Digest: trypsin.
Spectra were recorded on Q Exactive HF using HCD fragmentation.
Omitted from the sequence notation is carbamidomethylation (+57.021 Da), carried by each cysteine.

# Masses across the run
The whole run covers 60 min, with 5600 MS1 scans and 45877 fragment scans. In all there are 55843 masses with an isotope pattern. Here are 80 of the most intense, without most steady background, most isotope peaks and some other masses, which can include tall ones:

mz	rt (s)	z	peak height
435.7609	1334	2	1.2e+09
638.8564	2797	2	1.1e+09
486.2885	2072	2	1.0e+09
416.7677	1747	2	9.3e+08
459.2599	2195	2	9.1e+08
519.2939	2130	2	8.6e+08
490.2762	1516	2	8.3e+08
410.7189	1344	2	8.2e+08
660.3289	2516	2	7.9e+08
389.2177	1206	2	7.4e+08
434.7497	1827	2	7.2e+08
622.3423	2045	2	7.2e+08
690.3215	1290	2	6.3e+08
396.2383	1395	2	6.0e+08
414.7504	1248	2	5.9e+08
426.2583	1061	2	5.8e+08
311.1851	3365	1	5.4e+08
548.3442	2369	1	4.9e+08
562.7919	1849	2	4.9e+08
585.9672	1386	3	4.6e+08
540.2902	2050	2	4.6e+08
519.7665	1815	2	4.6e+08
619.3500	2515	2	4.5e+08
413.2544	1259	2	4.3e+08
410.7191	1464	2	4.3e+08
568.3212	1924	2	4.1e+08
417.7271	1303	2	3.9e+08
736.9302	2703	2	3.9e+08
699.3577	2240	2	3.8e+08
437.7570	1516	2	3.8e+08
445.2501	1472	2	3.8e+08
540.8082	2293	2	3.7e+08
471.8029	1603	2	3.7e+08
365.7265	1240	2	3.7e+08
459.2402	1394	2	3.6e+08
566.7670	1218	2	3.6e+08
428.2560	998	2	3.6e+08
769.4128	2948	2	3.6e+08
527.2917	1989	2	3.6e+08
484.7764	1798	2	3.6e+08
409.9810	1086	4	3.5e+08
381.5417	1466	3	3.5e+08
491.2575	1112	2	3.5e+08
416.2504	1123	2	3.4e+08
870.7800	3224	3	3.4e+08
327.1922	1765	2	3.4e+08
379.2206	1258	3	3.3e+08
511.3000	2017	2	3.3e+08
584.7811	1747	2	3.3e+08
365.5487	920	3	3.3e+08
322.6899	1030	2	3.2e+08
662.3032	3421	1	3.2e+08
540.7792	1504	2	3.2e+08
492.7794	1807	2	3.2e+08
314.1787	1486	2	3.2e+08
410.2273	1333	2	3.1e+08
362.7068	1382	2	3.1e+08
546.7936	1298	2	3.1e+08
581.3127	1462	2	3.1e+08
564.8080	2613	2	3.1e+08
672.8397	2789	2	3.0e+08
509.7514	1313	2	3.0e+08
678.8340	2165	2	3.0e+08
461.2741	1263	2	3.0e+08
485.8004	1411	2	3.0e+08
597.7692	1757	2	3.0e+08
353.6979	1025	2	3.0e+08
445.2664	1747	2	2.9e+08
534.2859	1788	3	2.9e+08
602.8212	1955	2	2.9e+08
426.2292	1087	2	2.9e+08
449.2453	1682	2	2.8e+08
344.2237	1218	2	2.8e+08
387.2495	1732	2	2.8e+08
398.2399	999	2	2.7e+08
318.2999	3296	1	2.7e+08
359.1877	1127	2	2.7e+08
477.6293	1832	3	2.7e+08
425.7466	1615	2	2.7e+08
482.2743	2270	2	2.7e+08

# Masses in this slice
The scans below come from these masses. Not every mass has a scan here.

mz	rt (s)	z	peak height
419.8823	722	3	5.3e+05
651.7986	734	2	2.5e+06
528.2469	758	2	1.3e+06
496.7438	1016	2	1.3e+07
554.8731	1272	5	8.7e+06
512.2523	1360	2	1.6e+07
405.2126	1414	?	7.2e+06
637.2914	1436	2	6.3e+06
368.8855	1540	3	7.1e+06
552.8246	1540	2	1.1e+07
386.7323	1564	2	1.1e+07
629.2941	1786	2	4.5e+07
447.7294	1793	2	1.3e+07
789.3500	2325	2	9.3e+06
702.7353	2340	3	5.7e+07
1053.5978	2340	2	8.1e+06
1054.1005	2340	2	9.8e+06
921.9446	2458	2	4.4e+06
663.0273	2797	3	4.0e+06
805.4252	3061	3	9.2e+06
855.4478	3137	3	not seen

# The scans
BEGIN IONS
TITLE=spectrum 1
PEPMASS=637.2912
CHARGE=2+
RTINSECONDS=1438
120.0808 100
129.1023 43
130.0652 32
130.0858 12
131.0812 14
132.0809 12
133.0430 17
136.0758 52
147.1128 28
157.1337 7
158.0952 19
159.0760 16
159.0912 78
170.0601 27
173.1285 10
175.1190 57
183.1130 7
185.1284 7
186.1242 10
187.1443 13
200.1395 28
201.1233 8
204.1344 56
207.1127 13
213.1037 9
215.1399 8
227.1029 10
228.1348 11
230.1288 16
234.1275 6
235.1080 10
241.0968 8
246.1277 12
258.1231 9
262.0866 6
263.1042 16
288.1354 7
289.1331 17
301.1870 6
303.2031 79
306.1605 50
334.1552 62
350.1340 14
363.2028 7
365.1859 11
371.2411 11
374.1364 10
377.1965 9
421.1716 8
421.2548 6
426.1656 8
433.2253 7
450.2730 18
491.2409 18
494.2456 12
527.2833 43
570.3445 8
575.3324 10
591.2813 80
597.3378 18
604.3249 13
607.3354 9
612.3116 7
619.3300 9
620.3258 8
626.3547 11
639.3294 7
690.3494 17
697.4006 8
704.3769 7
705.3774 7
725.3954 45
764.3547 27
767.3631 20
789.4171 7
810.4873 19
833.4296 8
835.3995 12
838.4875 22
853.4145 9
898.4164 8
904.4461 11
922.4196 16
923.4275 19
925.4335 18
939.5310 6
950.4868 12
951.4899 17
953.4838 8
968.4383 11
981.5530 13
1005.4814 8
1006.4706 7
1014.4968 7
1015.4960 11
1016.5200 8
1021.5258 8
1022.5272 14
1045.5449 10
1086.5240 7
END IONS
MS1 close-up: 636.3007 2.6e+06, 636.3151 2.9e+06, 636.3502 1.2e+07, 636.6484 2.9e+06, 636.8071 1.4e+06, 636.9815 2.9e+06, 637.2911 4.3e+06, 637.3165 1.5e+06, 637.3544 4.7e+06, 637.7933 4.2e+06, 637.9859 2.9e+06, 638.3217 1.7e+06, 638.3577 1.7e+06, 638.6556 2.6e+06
Assignments: 120.0808 = Imm-F, 129.1023 = y1-H2O, 130.0858 = y1-NH3, 131.0812 = a2, 136.0758 = Imm-Y, 147.1128 = y1, 159.0760 = b2, 200.1395 = y2-H2O, 201.1233 = y2-NH3, 288.1354 = b3-H2O, 301.1870 = y3-CH4SO, 350.1340 = int(SFD), 365.1859 = y3, 374.1364 = int(PEM(ox)), 421.1716 = b4, 426.1656 = int(FDY), 527.2833 = y5-CH4SO, 591.2813 = y5, 626.3547 = y6-CH4SO, 690.3494 = y6, 789.4171 = y7-CH4SO, 835.3995 = y7-H2O, 853.4145 = y7, 904.4461 = y8-CH4SO, 968.4383 = y8
Peptide: ASFDYVPEM(ox)AK (confidence 99%)

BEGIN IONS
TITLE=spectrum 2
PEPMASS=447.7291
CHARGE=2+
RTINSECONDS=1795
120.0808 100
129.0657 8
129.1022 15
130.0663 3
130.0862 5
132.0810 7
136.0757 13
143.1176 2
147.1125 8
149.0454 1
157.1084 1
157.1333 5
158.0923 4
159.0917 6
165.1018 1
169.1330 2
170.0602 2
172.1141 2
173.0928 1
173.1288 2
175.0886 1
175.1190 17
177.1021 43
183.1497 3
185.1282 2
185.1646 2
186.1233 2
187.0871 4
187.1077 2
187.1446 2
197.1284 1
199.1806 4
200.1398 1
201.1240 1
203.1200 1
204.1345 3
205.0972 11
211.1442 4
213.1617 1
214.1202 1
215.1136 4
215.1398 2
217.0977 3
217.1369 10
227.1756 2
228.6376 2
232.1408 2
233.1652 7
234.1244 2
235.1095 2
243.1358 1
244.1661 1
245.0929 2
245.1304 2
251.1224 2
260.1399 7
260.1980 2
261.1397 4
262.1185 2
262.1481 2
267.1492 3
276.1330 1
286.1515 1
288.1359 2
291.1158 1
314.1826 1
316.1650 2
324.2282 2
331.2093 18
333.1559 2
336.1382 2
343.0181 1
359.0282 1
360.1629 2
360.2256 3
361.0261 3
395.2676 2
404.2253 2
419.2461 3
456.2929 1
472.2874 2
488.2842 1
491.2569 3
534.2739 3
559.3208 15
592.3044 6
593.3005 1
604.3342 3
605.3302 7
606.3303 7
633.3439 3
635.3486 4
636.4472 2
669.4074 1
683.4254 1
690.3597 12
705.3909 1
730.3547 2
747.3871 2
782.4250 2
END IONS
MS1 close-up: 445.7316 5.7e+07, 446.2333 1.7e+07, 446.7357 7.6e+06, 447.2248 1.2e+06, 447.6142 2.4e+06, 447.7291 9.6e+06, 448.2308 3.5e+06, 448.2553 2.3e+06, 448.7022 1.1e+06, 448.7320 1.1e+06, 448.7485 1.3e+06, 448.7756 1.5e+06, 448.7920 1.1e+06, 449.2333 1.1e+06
Assignments: 120.0808 = Imm-F, 157.1084 = y1-H2O, 158.0923 = y1-NH3, 175.1190 = y1, 177.1021 = a2, 187.0871 = b2-H2O, 205.0972 = b2, 215.1136 = y2-NH3, 217.1369 = int(ML-CO), 232.1408 = y2, 245.1304 = int(ML), 314.1826 = y3-NH3, 331.2093 = y3, 336.1382 = b3, 559.3208 = y5, 690.3597 = y6
Peptide: GFMLDVGR (confidence 55%)

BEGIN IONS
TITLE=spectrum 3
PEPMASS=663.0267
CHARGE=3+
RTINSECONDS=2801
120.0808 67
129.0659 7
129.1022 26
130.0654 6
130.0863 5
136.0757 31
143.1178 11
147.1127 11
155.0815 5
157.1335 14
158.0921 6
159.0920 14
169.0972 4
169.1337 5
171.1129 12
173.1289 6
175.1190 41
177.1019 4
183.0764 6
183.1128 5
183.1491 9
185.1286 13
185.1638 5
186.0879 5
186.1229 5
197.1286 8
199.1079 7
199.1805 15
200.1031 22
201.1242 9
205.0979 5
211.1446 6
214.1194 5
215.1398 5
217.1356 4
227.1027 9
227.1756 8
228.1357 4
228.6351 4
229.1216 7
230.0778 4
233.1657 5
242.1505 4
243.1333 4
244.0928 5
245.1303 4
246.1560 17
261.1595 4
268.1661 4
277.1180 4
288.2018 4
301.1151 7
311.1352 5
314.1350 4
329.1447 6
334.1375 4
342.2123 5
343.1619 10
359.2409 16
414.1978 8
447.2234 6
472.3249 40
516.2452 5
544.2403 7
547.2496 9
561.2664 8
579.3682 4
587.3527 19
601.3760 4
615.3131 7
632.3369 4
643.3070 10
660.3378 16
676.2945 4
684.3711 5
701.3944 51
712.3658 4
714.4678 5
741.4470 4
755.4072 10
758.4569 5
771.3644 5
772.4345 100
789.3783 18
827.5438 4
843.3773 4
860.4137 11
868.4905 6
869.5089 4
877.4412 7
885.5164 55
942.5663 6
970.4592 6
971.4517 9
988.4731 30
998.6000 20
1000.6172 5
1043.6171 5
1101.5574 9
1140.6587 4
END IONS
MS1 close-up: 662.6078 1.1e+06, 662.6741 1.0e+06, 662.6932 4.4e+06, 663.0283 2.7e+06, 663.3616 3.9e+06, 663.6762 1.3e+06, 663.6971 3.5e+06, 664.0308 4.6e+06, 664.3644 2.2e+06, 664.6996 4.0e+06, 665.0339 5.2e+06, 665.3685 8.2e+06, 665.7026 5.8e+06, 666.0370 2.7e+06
Assignments: 120.0808 = Imm-F, 143.1178 = a2, 157.1335 = int(LA-CO), 158.0921 = y1-NH3, 171.1129 = b2, 175.1190 = y1, 177.1019 = int(GF-CO), 185.1286 = int(LA), 186.0879 = int(AN), 186.1229 = int(NV-CO), 199.1805 = int(LL-CO), 200.1031 = int(AQ), 205.0979 = int(GF), 214.1194 = int(NV), 227.1756 = int(LL), 230.0778 = int(ND), 242.1505 = int(QL), 244.0928 = int(EN), 246.1560 = y2, 277.1180 = int(FE), 301.1151 = int(AND), 311.1352 = int(EAQ-H2O), 329.1447 = int(EAQ), 334.1375 = int(GFE), 342.2123 = y3-NH3, 343.1619 = int(ENV), 359.2409 = y3, 414.1978 = int(NVEA), 447.2234 = b4, 472.3249 = y4, 544.2403 = b5-NH3, 561.2664 = b5, 587.3527 = y5, 632.3369 = a6, 643.3070 = b6-NH3, 660.3378 = b6, 684.3711 = y6-NH3, 701.3944 = y6, 755.4072 = y7-NH3, 771.3644 = b7-H2O, 772.4345 = y7, 789.3783 = b7, 860.4137 = b8, 868.4905 = y8-NH3, 885.5164 = y8, 970.4592 = b9-H2O, 971.4517 = b9-NH3, 988.4731 = b9, 998.6000 = y9, 1101.5574 = b10
Peptide: IGFENVEAQLLANDLLAR picked at isotope +1 (confidence 99%)

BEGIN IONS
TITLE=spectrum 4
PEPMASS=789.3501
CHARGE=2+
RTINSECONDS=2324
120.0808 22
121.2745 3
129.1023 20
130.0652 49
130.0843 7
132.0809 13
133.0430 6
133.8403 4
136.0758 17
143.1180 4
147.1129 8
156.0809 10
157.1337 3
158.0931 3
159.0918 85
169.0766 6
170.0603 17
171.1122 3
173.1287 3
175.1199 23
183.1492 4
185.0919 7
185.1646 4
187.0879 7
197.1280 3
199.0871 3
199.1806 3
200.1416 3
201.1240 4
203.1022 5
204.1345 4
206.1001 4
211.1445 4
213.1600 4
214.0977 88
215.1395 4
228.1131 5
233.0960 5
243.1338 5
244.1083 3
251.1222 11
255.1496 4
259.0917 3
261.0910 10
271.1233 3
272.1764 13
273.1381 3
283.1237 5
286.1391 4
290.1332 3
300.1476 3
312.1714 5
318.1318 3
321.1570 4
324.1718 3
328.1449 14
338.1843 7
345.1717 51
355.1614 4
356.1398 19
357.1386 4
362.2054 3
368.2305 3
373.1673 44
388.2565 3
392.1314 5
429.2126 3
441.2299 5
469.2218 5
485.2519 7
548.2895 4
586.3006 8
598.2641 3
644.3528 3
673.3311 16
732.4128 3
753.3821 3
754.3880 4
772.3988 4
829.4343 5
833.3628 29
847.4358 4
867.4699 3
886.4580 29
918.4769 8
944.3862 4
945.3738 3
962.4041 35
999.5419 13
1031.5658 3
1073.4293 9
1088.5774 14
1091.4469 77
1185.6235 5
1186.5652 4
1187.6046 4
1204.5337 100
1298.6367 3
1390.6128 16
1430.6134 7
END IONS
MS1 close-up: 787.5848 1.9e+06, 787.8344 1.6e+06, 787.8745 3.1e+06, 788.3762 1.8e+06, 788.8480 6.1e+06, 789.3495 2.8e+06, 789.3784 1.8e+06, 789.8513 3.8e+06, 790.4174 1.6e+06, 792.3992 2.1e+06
Assignments: 120.0808 = Imm-F, 133.0430 = Imm-C(cam), 136.0758 = Imm-Y, 158.0931 = y1-NH3, 159.0918 = Imm-W, 175.1199 = y1, 215.1395 = int(IE-CO), 243.1338 = int(IE), 259.0917 = int(EE), 321.1570 = y2-NH3, 338.1843 = y2, 345.1717 = a2, 373.1673 = b2, 429.2126 = int(WIE), 485.2519 = y3, 586.3006 = y4, 673.3311 = y5, 833.3628 = y6, 944.3862 = y7-H2O, 945.3738 = y7-NH3, 962.4041 = y7, 1073.4293 = y8-H2O, 1091.4469 = y8, 1204.5337 = y9, 1390.6128 = y10
Peptide: WWIEECSTFYR picked at isotope +1 (confidence 99%)

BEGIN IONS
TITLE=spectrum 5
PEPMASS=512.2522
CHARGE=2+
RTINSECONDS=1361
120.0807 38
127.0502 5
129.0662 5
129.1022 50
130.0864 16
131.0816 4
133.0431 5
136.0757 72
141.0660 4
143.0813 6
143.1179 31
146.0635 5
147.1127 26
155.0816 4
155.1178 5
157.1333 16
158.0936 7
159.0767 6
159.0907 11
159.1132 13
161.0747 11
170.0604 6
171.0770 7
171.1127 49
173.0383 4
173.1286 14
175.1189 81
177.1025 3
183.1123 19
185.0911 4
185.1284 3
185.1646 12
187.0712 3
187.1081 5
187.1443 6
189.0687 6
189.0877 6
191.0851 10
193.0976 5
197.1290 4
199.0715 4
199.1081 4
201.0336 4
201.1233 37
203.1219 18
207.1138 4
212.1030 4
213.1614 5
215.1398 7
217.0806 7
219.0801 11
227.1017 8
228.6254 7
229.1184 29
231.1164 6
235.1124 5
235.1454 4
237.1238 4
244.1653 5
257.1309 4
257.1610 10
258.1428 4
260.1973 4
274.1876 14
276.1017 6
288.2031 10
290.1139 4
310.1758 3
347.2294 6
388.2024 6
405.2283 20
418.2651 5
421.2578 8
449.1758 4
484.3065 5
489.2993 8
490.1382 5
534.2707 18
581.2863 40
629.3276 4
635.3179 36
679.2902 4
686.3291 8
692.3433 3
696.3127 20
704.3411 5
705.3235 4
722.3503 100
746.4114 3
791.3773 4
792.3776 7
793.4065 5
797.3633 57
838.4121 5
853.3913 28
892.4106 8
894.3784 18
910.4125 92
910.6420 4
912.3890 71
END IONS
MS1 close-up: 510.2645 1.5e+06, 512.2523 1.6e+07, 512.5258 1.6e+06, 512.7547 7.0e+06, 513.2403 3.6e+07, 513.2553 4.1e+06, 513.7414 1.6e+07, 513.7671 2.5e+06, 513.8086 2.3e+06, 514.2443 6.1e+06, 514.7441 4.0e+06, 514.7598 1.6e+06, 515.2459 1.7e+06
Assignments: 143.1179 = a2, 158.0936 = y1-NH3, 171.1127 = b2, 175.1189 = y1, 257.1610 = y2-NH3, 274.1876 = y2, 276.1017 = int(GMS), 388.2024 = y3-NH3, 405.2283 = y3, 534.2707 = y4, 635.3179 = y5, 704.3411 = y6-H2O, 705.3235 = y6-NH3, 722.3503 = y6, 853.3913 = y7, 910.4125 = y8
Peptide: LGMSTEMVR (confidence 99%)
Probably mixed in: IDTDCFVR, charge 2, m/z 513.24; its peaks: 229.1184 = b2, 421.2578 = y3, 581.2863 = y4, 696.3127 = y5, 797.3633 = y6, 912.3890 = y7

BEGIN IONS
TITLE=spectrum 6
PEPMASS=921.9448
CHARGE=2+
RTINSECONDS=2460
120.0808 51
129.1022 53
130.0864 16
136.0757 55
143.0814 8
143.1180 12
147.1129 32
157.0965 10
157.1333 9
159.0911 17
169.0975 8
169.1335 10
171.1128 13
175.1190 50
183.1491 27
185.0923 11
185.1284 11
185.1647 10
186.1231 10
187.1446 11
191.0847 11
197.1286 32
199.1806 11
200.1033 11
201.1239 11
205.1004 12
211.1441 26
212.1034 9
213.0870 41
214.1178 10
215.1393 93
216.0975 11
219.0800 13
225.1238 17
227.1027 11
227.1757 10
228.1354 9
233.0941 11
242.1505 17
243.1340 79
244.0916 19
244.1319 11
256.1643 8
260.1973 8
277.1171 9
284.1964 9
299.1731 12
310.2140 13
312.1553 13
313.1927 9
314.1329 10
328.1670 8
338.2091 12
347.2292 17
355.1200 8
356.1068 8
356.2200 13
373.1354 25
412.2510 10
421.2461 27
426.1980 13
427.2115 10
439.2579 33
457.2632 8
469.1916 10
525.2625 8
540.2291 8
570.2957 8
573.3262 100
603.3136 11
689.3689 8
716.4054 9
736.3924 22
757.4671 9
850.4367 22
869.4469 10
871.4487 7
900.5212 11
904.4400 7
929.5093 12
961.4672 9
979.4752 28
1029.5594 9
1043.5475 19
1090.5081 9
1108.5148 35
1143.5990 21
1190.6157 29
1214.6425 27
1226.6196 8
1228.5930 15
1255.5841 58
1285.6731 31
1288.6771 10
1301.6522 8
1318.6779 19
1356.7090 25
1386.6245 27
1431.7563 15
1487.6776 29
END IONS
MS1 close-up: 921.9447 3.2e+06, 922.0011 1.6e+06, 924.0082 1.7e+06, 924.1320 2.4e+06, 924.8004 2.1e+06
Assignments: 120.0808 = Imm-F, 129.1022 = y1-H2O, 130.0864 = y1-NH3, 136.0757 = Imm-Y, 147.1129 = y1, 199.1806 = int(LL-CO), 201.1239 = int(SL), 205.1004 = int(TM-CO), 215.1393 = a2, 216.0975 = int(EN-CO), 225.1238 = b2-H2O, 227.1027 = int(PE), 227.1757 = int(LL), 233.0941 = int(TM), 243.1340 = b2, 244.0916 = int(EN), 260.1973 = y2, 277.1171 = int(FE), 314.1329 = int(PES), 338.2091 = b3-H2O, 347.2292 = y3, 356.2200 = b3, 373.1354 = int(EEN), 439.2579 = b4-H2O, 457.2632 = b4, 570.2957 = b5-H2O, 573.3262 = y5, 736.3924 = y6, 850.4367 = y7, 961.4672 = y8-H2O, 979.4752 = y8, 1090.5081 = y9-H2O, 1108.5148 = y9, 1255.5841 = y10, 1386.6245 = y11, 1487.6776 = y12
Peptide: ELLTMFEENYPESLK (confidence 99%)

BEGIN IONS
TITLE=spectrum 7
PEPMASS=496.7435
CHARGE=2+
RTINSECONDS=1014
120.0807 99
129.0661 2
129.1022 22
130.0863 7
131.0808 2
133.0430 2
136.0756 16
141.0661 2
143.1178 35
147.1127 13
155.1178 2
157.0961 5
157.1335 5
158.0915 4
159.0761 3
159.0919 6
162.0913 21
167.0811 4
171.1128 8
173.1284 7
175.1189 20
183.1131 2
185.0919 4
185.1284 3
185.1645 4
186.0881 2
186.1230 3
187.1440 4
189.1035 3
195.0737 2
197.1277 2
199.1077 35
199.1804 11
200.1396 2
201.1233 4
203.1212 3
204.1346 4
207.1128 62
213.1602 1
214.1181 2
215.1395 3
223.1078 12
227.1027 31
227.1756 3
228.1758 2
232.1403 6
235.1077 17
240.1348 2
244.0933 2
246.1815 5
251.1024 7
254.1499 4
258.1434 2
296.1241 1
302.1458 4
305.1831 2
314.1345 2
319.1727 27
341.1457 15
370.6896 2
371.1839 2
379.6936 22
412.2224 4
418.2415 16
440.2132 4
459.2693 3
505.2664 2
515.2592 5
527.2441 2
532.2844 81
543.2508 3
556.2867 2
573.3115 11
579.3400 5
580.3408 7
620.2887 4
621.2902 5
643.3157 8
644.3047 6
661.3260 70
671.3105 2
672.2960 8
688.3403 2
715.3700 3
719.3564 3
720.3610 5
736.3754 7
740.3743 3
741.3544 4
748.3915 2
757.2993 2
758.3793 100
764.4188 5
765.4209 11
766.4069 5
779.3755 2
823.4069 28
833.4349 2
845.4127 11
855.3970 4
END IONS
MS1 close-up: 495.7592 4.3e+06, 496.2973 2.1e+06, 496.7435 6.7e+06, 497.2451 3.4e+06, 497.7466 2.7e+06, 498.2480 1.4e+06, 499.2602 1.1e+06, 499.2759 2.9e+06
Assignments: 120.0807 = Imm-F, 157.0961 = int(SP-CO), 158.0915 = y1-NH3, 167.0811 = int(SP-H2O), 175.1189 = y1, 185.0919 = int(SP), 186.1230 = int(NV-CO), 199.1077 = int(PE-CO), 207.1128 = a2, 214.1181 = int(NV), 227.1027 = int(PE), 232.1403 = y2, 235.1077 = b2, 244.0933 = int(EN), 296.1241 = int(SPE-H2O), 302.1458 = y3-NH3, 314.1345 = int(SPE), 319.1727 = y3, 341.1457 = int(PEN), 370.6896 = y7-H2O²⁺, 371.1839 = y7-NH3²⁺, 379.6936 = y7²⁺, 418.2415 = y4, 440.2132 = int(PENV), 515.2592 = y5-NH3, 527.2441 = int(PENVS), 532.2844 = y5, 643.3157 = y6-H2O, 644.3047 = y6-NH3, 661.3260 = y6, 740.3743 = y7-H2O, 741.3544 = y7-NH3, 758.3793 = y7, 845.4127 = y8
Peptide: FSPENVSGR (confidence 99%)

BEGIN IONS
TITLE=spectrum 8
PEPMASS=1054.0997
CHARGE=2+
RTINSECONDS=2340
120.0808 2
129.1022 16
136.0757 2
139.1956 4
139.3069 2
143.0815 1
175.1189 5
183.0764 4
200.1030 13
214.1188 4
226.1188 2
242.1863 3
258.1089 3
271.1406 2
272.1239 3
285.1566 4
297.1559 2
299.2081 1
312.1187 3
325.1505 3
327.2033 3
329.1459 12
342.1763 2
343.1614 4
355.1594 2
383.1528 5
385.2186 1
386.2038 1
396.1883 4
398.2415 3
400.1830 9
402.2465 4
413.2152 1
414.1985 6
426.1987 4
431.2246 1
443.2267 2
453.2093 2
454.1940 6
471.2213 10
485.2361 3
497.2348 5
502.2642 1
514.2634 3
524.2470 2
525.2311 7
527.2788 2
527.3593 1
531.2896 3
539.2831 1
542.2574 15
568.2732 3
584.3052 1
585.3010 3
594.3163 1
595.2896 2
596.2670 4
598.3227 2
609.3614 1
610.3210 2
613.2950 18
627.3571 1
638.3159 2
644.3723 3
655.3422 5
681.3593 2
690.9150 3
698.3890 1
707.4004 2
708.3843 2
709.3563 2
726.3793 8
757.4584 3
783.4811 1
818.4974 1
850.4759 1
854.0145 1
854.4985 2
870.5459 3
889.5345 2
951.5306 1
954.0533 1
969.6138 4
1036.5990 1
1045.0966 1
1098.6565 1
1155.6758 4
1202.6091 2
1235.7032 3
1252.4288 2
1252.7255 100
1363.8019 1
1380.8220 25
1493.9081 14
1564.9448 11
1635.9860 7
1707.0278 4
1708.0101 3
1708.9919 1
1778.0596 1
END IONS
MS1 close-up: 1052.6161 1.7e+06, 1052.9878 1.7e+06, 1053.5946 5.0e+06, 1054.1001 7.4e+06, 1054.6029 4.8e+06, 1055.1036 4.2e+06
Assignments: 143.0815 = int(AA), 175.1189 = y1, 183.0764 = b2-NH3, 200.1030 = b2, 214.1188 = int(AAA), 242.1863 = int(LK), 258.1089 = int(QE), 272.1239 = int(EAA), 285.1566 = int(AAAA), 312.1187 = b3-NH3, 327.2033 = int(AAAL), 329.1459 = b3, 343.1614 = int(EAAA), 383.1528 = b4-NH3, 385.2186 = y3-NH3, 400.1830 = b4, 402.2465 = y3, 443.2267 = a5, 453.2093 = b5-H2O, 454.1940 = b5-NH3, 471.2213 = b5, 514.2634 = y4-NH3, 524.2470 = b6-H2O, 525.2311 = b6-NH3, 531.2896 = y4, 542.2574 = b6, 585.3010 = a7, 595.2896 = b7-H2O, 596.2670 = b7-NH3, 609.3614 = int(PGEVLL), 610.3210 = b13-NH3²⁺, 613.2950 = b7, 644.3723 = y5, 690.9150 = y12²⁺, 698.3890 = a8, 709.3563 = b8-NH3, 726.3793 = b8, 757.4584 = y6, 818.4974 = y15²⁺, 854.0145 = y16²⁺, 870.5459 = y7, 889.5345 = y17²⁺, 951.5306 = b10, 954.0533 = y18²⁺, 969.6138 = y8, 1045.0966 = parent-NH3²⁺, 1098.6565 = y9, 1155.6758 = y10, 1235.7032 = y11-NH3, 1252.7255 = y11, 1363.8019 = y12-NH3, 1380.8220 = y12, 1493.9081 = y13, 1564.9448 = y14, 1635.9860 = y15, 1707.0278 = y16, 1778.0596 = y17
Peptide: AQEAAAALKPGEVLLLENLR picked at isotope +1 (confidence 99%)

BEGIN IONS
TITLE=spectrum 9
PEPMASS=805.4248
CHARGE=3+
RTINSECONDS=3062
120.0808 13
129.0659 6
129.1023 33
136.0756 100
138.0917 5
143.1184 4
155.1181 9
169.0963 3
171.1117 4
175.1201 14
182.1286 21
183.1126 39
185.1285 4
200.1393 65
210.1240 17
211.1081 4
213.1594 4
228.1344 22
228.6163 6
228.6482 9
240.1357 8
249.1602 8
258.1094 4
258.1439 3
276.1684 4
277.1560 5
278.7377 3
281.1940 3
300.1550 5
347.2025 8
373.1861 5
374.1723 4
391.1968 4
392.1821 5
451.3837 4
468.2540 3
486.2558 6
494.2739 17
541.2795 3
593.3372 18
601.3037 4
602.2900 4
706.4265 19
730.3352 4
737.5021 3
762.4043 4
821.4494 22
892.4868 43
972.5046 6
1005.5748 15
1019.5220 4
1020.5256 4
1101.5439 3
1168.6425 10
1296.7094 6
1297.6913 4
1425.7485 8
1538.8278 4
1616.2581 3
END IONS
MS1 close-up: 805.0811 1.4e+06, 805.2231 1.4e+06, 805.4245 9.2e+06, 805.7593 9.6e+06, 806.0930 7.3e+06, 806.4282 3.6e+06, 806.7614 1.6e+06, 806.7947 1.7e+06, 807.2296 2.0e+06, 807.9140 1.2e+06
Assignments: 120.0808 = Imm-F, 136.0756 = Imm-Y, 175.1201 = y1, 185.1285 = int(IA), 200.1393 = a2, 210.1240 = b2-H2O, 211.1081 = b2-NH3, 213.1594 = int(IV), 228.1344 = b2, 240.1357 = int(EK-H2O), 249.1602 = int(YL-CO), 258.1094 = int(EQ), 258.1439 = int(EK), 276.1684 = y2, 277.1560 = int(YL), 300.1550 = int(IAD), 347.2025 = y3, 373.1861 = b3-H2O, 374.1723 = b3-NH3, 391.1968 = b3, 392.1821 = int(YLD), 486.2558 = b8-H2O²⁺, 494.2739 = y4, 593.3372 = y5, 601.3037 = b5-H2O, 602.2900 = b5-NH3, 706.4265 = y6, 730.3352 = b6-H2O, 821.4494 = y7, 892.4868 = y8, 972.5046 = b8-NH3, 1005.5748 = y9, 1101.5439 = b9-NH3, 1168.6425 = y10, 1296.7094 = y11, 1425.7485 = y12, 1538.8278 = y13
Peptide: QVYLDEKIEQYIADIVFATR (confidence 99%)

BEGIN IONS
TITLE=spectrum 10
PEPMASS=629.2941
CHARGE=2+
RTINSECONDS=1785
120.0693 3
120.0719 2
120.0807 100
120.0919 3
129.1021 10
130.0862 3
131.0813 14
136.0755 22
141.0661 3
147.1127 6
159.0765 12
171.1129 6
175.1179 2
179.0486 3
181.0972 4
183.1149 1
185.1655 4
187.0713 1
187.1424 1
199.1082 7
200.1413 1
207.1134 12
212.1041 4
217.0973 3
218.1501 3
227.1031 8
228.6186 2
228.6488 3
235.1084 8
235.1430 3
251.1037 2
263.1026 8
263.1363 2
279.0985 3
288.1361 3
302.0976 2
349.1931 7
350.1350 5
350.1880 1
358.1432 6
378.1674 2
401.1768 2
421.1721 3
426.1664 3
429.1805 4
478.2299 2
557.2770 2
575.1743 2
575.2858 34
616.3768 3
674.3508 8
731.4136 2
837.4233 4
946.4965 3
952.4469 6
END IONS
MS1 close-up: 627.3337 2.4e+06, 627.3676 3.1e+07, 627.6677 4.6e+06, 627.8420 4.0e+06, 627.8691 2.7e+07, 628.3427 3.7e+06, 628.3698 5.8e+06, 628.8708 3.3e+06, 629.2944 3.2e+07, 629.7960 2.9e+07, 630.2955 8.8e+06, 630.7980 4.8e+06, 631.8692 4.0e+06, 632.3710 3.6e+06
Against scan 1, this peptide measures about 15.99 Da lighter. The peaks in common include scan 1's b2, b4 and y1. Moved by the same mass: scan 1's y3 to 349.1931, y5 to 575.2858, y6 to 674.3508, y7 to 837.4233, y8 to 952.4469.
Assignments: 120.0807 = Imm-F, 129.1021 = y1-H2O, 130.0862 = y1-NH3, 131.0813 = a2, 136.0755 = Imm-Y, 141.0661 = b2-H2O, 147.1127 = y1, 159.0765 = b2, 199.1082 = int(PE-CO), 200.1413 = y2-H2O, 207.1134 = int(SF-CO), 217.0973 = int(SF-H2O), 218.1501 = y2, 227.1031 = int(PE), 235.1084 = int(SF), 251.1037 = int(DY-CO), 263.1026 = int(FD), 279.0985 = int(DY), 288.1361 = b3-H2O, 349.1931 = y3, 350.1350 = int(SFD), 358.1432 = int(PEM), 378.1674 = int(DYV), 421.1721 = b4, 426.1664 = int(FDY), 429.1805 = int(PEMA), 478.2299 = y4, 557.2770 = y5-H2O, 575.2858 = y5, 674.3508 = y6, 837.4233 = y7, 952.4469 = y8
Peptide: ASFDYVPEMAK (confidence 99%)

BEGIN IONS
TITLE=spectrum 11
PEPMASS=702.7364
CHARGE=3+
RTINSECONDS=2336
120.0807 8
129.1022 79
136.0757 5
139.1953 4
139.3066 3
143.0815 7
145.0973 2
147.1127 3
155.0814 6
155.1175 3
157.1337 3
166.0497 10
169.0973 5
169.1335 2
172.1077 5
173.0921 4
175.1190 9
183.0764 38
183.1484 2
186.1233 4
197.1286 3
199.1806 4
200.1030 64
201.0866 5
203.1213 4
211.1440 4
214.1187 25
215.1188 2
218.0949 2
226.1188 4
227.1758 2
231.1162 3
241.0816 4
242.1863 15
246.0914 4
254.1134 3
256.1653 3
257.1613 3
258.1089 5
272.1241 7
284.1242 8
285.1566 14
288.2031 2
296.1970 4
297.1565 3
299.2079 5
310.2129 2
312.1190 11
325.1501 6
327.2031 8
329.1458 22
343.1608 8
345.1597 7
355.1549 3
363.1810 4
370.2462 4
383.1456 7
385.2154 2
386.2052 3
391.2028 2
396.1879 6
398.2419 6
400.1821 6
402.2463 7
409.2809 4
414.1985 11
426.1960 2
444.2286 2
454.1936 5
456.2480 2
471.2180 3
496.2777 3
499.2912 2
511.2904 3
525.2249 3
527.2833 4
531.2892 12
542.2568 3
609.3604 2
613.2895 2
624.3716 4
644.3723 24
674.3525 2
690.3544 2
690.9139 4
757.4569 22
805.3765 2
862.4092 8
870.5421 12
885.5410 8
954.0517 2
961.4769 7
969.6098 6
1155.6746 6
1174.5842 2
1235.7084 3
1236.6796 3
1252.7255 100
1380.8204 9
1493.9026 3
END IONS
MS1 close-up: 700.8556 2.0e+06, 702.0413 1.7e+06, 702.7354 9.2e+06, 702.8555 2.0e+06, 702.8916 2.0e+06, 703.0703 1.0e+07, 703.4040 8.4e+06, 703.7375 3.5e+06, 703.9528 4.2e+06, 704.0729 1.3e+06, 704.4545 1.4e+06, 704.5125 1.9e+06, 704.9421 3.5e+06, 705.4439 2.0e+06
Assignments: 143.0815 = int(AA), 155.0814 = int(PG), 172.1077 = a2, 173.0921 = int(EA-CO), 175.1190 = y1, 183.0764 = b2-NH3, 199.1806 = int(LL-CO), 200.1030 = b2, 201.0866 = int(EA), 214.1187 = int(AAA), 227.1758 = int(LL), 242.1863 = int(LK), 254.1134 = int(EAA-H2O), 256.1653 = int(AAL), 258.1089 = int(QE), 272.1241 = int(EAA), 284.1242 = int(PGE), 285.1566 = int(AAAA), 288.2031 = y2, 312.1190 = b3-NH3, 327.2031 = int(AAAL), 329.1458 = b3, 343.1608 = int(EAAA), 385.2154 = y3-NH3, 400.1821 = b4, 402.2463 = y3, 454.1936 = b5-NH3, 471.2180 = b5, 496.2777 = int(PGEVL), 525.2249 = b6-NH3, 531.2892 = y4, 542.2568 = b6, 609.3604 = int(PGEVLL), 613.2895 = b7, 644.3723 = y5, 690.9139 = y12²⁺, 757.4569 = y6, 870.5421 = y7, 954.0517 = y18²⁺, 969.6098 = y8, 1155.6746 = y10, 1235.7084 = y11-NH3, 1252.7255 = y11, 1380.8204 = y12, 1493.9026 = y13
Peptide: AQEAAAALKPGEVLLLENLR (confidence 99%)

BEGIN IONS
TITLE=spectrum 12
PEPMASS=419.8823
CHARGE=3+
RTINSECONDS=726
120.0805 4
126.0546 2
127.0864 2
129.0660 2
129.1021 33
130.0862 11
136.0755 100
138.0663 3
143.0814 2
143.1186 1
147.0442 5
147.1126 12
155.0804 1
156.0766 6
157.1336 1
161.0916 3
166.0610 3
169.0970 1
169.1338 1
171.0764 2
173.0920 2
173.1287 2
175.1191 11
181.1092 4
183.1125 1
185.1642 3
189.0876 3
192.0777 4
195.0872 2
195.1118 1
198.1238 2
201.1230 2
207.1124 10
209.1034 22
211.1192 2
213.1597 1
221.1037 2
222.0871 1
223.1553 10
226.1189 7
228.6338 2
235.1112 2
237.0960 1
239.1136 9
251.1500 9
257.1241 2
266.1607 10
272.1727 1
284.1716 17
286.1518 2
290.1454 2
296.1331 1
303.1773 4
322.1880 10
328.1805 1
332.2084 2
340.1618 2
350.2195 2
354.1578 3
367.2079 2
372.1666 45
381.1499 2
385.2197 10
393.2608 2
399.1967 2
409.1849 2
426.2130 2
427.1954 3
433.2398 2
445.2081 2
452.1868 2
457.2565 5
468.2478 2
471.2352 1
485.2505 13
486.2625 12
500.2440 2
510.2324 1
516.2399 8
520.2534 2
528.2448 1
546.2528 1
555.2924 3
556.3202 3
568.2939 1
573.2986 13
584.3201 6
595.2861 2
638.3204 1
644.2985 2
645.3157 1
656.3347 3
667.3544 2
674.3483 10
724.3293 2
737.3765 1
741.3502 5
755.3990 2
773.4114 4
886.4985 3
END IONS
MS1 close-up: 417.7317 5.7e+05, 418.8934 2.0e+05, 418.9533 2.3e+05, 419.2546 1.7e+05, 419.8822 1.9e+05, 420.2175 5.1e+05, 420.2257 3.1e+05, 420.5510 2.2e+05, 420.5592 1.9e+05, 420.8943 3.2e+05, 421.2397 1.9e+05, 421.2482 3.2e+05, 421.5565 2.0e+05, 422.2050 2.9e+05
Assignments: -
Peptide: unknown
Seems to contain ions of: YAHIVTSTTHK, charge 3, m/z 419.89; its peaks: 147.1126 = y1, 284.1716 = y2, 372.1666 = b3, 385.2197 = y3, 485.2505 = b4, 573.2986 = y5, 584.3201 = b5, 674.3483 = y6, 773.4114 = y7, 886.4985 = y8

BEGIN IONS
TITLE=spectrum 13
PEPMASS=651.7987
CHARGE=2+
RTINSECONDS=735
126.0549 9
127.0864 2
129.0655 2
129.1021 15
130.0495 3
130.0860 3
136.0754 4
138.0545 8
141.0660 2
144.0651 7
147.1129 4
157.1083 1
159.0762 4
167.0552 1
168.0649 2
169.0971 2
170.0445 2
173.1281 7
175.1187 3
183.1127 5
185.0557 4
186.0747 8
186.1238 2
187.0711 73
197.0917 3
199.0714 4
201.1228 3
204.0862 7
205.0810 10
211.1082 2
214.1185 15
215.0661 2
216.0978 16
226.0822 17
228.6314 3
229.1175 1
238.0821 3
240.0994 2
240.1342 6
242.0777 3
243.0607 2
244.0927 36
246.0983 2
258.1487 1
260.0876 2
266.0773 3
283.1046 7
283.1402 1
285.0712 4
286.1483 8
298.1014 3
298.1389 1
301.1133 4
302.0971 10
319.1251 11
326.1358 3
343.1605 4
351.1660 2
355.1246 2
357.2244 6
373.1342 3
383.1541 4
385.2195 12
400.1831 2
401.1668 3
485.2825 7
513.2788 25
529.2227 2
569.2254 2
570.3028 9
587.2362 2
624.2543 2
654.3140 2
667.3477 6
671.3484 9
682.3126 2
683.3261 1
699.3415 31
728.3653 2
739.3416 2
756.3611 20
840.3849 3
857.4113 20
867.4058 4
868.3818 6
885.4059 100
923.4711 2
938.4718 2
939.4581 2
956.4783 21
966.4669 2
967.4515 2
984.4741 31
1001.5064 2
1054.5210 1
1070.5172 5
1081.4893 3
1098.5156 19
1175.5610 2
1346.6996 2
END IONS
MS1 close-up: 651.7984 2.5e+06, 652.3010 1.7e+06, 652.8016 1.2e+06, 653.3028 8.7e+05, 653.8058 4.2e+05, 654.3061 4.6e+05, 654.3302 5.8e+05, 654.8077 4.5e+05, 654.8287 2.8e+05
Assignments: 186.1238 = int(VN-CO), 187.0711 = y2-H2O, 201.1228 = int(EV-CO), 205.0810 = y2, 211.1082 = int(EV-H2O), 214.1185 = int(VN), 216.0978 = int(NE-CO), 226.0822 = int(NE-H2O), 229.1175 = int(EV), 244.0927 = int(NE), 286.1483 = b2, 301.1133 = y3-H2O, 302.0971 = y3-NH3, 319.1251 = y3, 343.1605 = int(EVN), 357.2244 = a3, 373.1342 = int(GEGE), 385.2195 = b3, 400.1831 = y4-H2O, 401.1668 = y4-NH3, 485.2825 = a4, 513.2788 = b4, 529.2227 = y5-H2O, 570.3028 = b5, 587.2362 = y6-NH3, 671.3484 = a6, 682.3126 = b6-NH3, 699.3415 = b6, 728.3653 = a7, 739.3416 = b7-NH3, 756.3611 = b7, 857.4113 = a8, 868.3818 = b8-NH3, 885.4059 = b8, 956.4783 = a9, 966.4669 = b9-H2O, 967.4515 = b9-NH3, 984.4741 = b9, 1070.5172 = a10, 1081.4893 = b10-NH3, 1098.5156 = b10
Peptide: REVQGEGEVNEG (confidence 99%)

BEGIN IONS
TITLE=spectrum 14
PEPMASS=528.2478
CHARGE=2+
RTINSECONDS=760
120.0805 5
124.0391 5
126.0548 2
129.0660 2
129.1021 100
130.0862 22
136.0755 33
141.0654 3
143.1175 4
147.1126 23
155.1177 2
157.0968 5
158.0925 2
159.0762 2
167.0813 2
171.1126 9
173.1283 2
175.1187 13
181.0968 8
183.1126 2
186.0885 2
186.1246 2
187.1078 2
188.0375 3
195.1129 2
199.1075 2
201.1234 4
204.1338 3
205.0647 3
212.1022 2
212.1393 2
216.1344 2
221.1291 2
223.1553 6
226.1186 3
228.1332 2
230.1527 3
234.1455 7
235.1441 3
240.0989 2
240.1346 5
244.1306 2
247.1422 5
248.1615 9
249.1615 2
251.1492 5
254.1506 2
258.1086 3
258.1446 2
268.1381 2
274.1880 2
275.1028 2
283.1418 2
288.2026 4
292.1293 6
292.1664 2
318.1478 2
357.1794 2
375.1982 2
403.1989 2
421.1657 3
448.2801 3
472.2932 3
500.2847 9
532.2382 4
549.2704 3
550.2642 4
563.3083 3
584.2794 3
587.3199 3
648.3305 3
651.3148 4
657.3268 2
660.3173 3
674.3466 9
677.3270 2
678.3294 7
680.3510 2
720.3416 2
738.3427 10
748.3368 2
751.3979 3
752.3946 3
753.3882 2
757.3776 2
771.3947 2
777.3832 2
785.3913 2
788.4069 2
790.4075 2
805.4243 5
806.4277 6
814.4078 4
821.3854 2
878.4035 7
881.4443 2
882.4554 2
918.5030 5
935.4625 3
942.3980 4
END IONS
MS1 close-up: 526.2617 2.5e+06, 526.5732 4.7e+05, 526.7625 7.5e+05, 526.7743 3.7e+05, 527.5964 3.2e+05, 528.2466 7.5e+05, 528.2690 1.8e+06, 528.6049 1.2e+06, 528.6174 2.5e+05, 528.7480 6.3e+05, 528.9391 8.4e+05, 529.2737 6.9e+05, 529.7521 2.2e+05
Relative to scan 5, this peptide measures about 31.99 Da heavier. The peaks in common include scan 5's b2, y1 and y2. Moved by the same mass: that scan's y8 to 942.3980.
Assignments: 143.1175 = a2, 158.0925 = y1-NH3, 171.1126 = b2, 175.1187 = y1, 254.1506 = b3-CH4SO, 274.1880 = y2, 318.1478 = b3, 550.2642 = y4, 651.3148 = y5, 674.3466 = y6-CH4SO, 738.3427 = y6, 821.3854 = y7-CH4SO, 878.4035 = y8-CH4SO, 942.3980 = y8
Peptide: LGM(ox)STEM(ox)VR (confidence 90%)

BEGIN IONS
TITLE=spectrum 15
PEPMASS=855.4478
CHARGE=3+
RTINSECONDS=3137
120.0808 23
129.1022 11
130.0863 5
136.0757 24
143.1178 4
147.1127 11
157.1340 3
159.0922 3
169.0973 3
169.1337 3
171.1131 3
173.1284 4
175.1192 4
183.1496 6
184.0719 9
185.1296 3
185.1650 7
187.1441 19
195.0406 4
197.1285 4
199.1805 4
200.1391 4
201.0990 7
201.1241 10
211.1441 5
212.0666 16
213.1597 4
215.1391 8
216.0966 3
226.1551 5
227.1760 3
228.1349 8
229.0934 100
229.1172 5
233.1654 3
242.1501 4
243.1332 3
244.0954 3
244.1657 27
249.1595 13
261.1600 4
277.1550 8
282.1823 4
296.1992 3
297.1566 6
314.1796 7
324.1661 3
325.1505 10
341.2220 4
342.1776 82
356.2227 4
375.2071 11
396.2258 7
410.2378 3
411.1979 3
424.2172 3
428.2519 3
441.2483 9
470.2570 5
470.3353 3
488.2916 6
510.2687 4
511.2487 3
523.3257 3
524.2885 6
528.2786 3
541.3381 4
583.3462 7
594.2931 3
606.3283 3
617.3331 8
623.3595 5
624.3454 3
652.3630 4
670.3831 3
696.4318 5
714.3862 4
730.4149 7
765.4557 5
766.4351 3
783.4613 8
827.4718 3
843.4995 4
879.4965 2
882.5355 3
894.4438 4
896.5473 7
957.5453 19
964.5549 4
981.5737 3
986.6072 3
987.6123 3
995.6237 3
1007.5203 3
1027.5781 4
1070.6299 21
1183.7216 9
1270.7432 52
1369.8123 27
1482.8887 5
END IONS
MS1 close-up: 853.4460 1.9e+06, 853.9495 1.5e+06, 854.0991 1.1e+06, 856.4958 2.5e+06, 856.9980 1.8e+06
Assignments: -
Peptide: not identified
Seems to contain ions of: NNLVSLINLLELMPK, charge 2, m/z 855.99; its peaks: 147.1127 = y1, 229.0934 = b2, 244.1657 = y2, 342.1776 = b3, 375.2071 = y3, 441.2483 = b4, 488.2916 = y4, 528.2786 = b5, 617.3331 = y5, 730.4149 = y6, 843.4995 = y7, 957.5453 = y8, 981.5737 = b9, 1070.6299 = y9, 1270.7432 = y11, 1369.8123 = y12, 1482.8887 = y13

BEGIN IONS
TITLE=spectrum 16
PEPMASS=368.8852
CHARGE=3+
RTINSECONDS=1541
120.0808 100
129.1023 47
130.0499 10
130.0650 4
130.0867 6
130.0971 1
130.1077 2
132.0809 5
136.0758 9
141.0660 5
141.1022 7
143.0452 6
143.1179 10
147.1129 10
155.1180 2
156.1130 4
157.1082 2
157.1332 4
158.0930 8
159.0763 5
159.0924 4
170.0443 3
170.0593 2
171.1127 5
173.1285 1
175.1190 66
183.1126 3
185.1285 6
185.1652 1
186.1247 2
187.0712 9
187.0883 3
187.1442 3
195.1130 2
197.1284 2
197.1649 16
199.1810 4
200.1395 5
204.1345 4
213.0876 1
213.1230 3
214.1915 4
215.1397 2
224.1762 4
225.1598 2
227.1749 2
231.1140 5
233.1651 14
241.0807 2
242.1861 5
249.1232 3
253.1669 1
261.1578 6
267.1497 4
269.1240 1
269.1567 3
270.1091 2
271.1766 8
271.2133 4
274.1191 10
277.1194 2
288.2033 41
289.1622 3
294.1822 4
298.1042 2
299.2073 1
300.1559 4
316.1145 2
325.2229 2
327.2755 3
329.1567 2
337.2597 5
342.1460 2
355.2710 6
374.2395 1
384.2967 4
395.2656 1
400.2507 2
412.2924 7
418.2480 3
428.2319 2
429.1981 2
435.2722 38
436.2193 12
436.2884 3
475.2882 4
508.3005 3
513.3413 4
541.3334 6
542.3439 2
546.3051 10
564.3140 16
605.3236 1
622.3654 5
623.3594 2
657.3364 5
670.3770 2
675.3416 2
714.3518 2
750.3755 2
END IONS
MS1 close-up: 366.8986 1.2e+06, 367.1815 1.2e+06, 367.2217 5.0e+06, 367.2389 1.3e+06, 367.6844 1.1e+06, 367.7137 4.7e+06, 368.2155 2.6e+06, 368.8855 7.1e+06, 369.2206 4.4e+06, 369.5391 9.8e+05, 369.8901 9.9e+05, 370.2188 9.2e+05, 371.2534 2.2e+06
Assignments: 120.0808 = Imm-F, 143.1179 = int(IG-CO), 157.1082 = y1-H2O, 158.0930 = y1-NH3, 159.0763 = int(GE-CO), 171.1127 = int(IG), 175.1190 = y1, 187.0712 = int(GE), 199.1810 = int(II-CO), 214.1915 = a2, 224.1762 = b2-H2O, 225.1598 = b2-NH3, 227.1749 = int(II), 233.1651 = int(FI-CO), 242.1861 = b2, 249.1232 = int(EF-CO), 261.1578 = int(FI), 271.1766 = y2-NH3, 277.1194 = int(EF), 288.2033 = y2, 298.1042 = int(GEE-H2O), 300.1559 = int(IGE), 316.1145 = int(GEE), 327.2755 = a3, 337.2597 = b3-H2O, 355.2710 = b3, 384.2967 = a4, 395.2656 = b4-NH3, 412.2924 = b4, 418.2480 = y3-NH3, 429.1981 = int(IGEE), 435.2722 = y3, 513.3413 = a5, 541.3334 = b5, 546.3051 = y4-H2O, 564.3140 = y4, 670.3770 = b6, 675.3416 = y5-H2O, 750.3755 = y6
Peptide: KIIGEEFIR (confidence 99%)

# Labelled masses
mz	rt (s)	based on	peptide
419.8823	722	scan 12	not assigned
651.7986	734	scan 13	REVQGEGEVNEG
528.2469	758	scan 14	LGM(ox)STEM(ox)VR
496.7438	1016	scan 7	FSPENVSGR
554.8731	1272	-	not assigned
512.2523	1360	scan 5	LGMSTEMVR
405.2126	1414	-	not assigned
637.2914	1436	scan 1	ASFDYVPEM(ox)AK
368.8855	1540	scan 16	KIIGEEFIR
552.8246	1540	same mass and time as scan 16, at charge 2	KIIGEEFIR
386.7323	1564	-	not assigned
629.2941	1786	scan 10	ASFDYVPEMAK
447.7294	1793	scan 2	GFMLDVGR (uncertain)
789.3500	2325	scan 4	WWIEECSTFYR picked at isotope +1
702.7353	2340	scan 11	AQEAAAALKPGEVLLLENLR
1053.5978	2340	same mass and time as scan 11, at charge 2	AQEAAAALKPGEVLLLENLR
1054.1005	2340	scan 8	AQEAAAALKPGEVLLLENLR picked at isotope +1
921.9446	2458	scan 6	ELLTMFEENYPESLK
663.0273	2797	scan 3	IGFENVEAQLLANDLLAR picked at isotope +1
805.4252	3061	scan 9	QVYLDEKIEQYIADIVFATR
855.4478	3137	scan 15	not assigned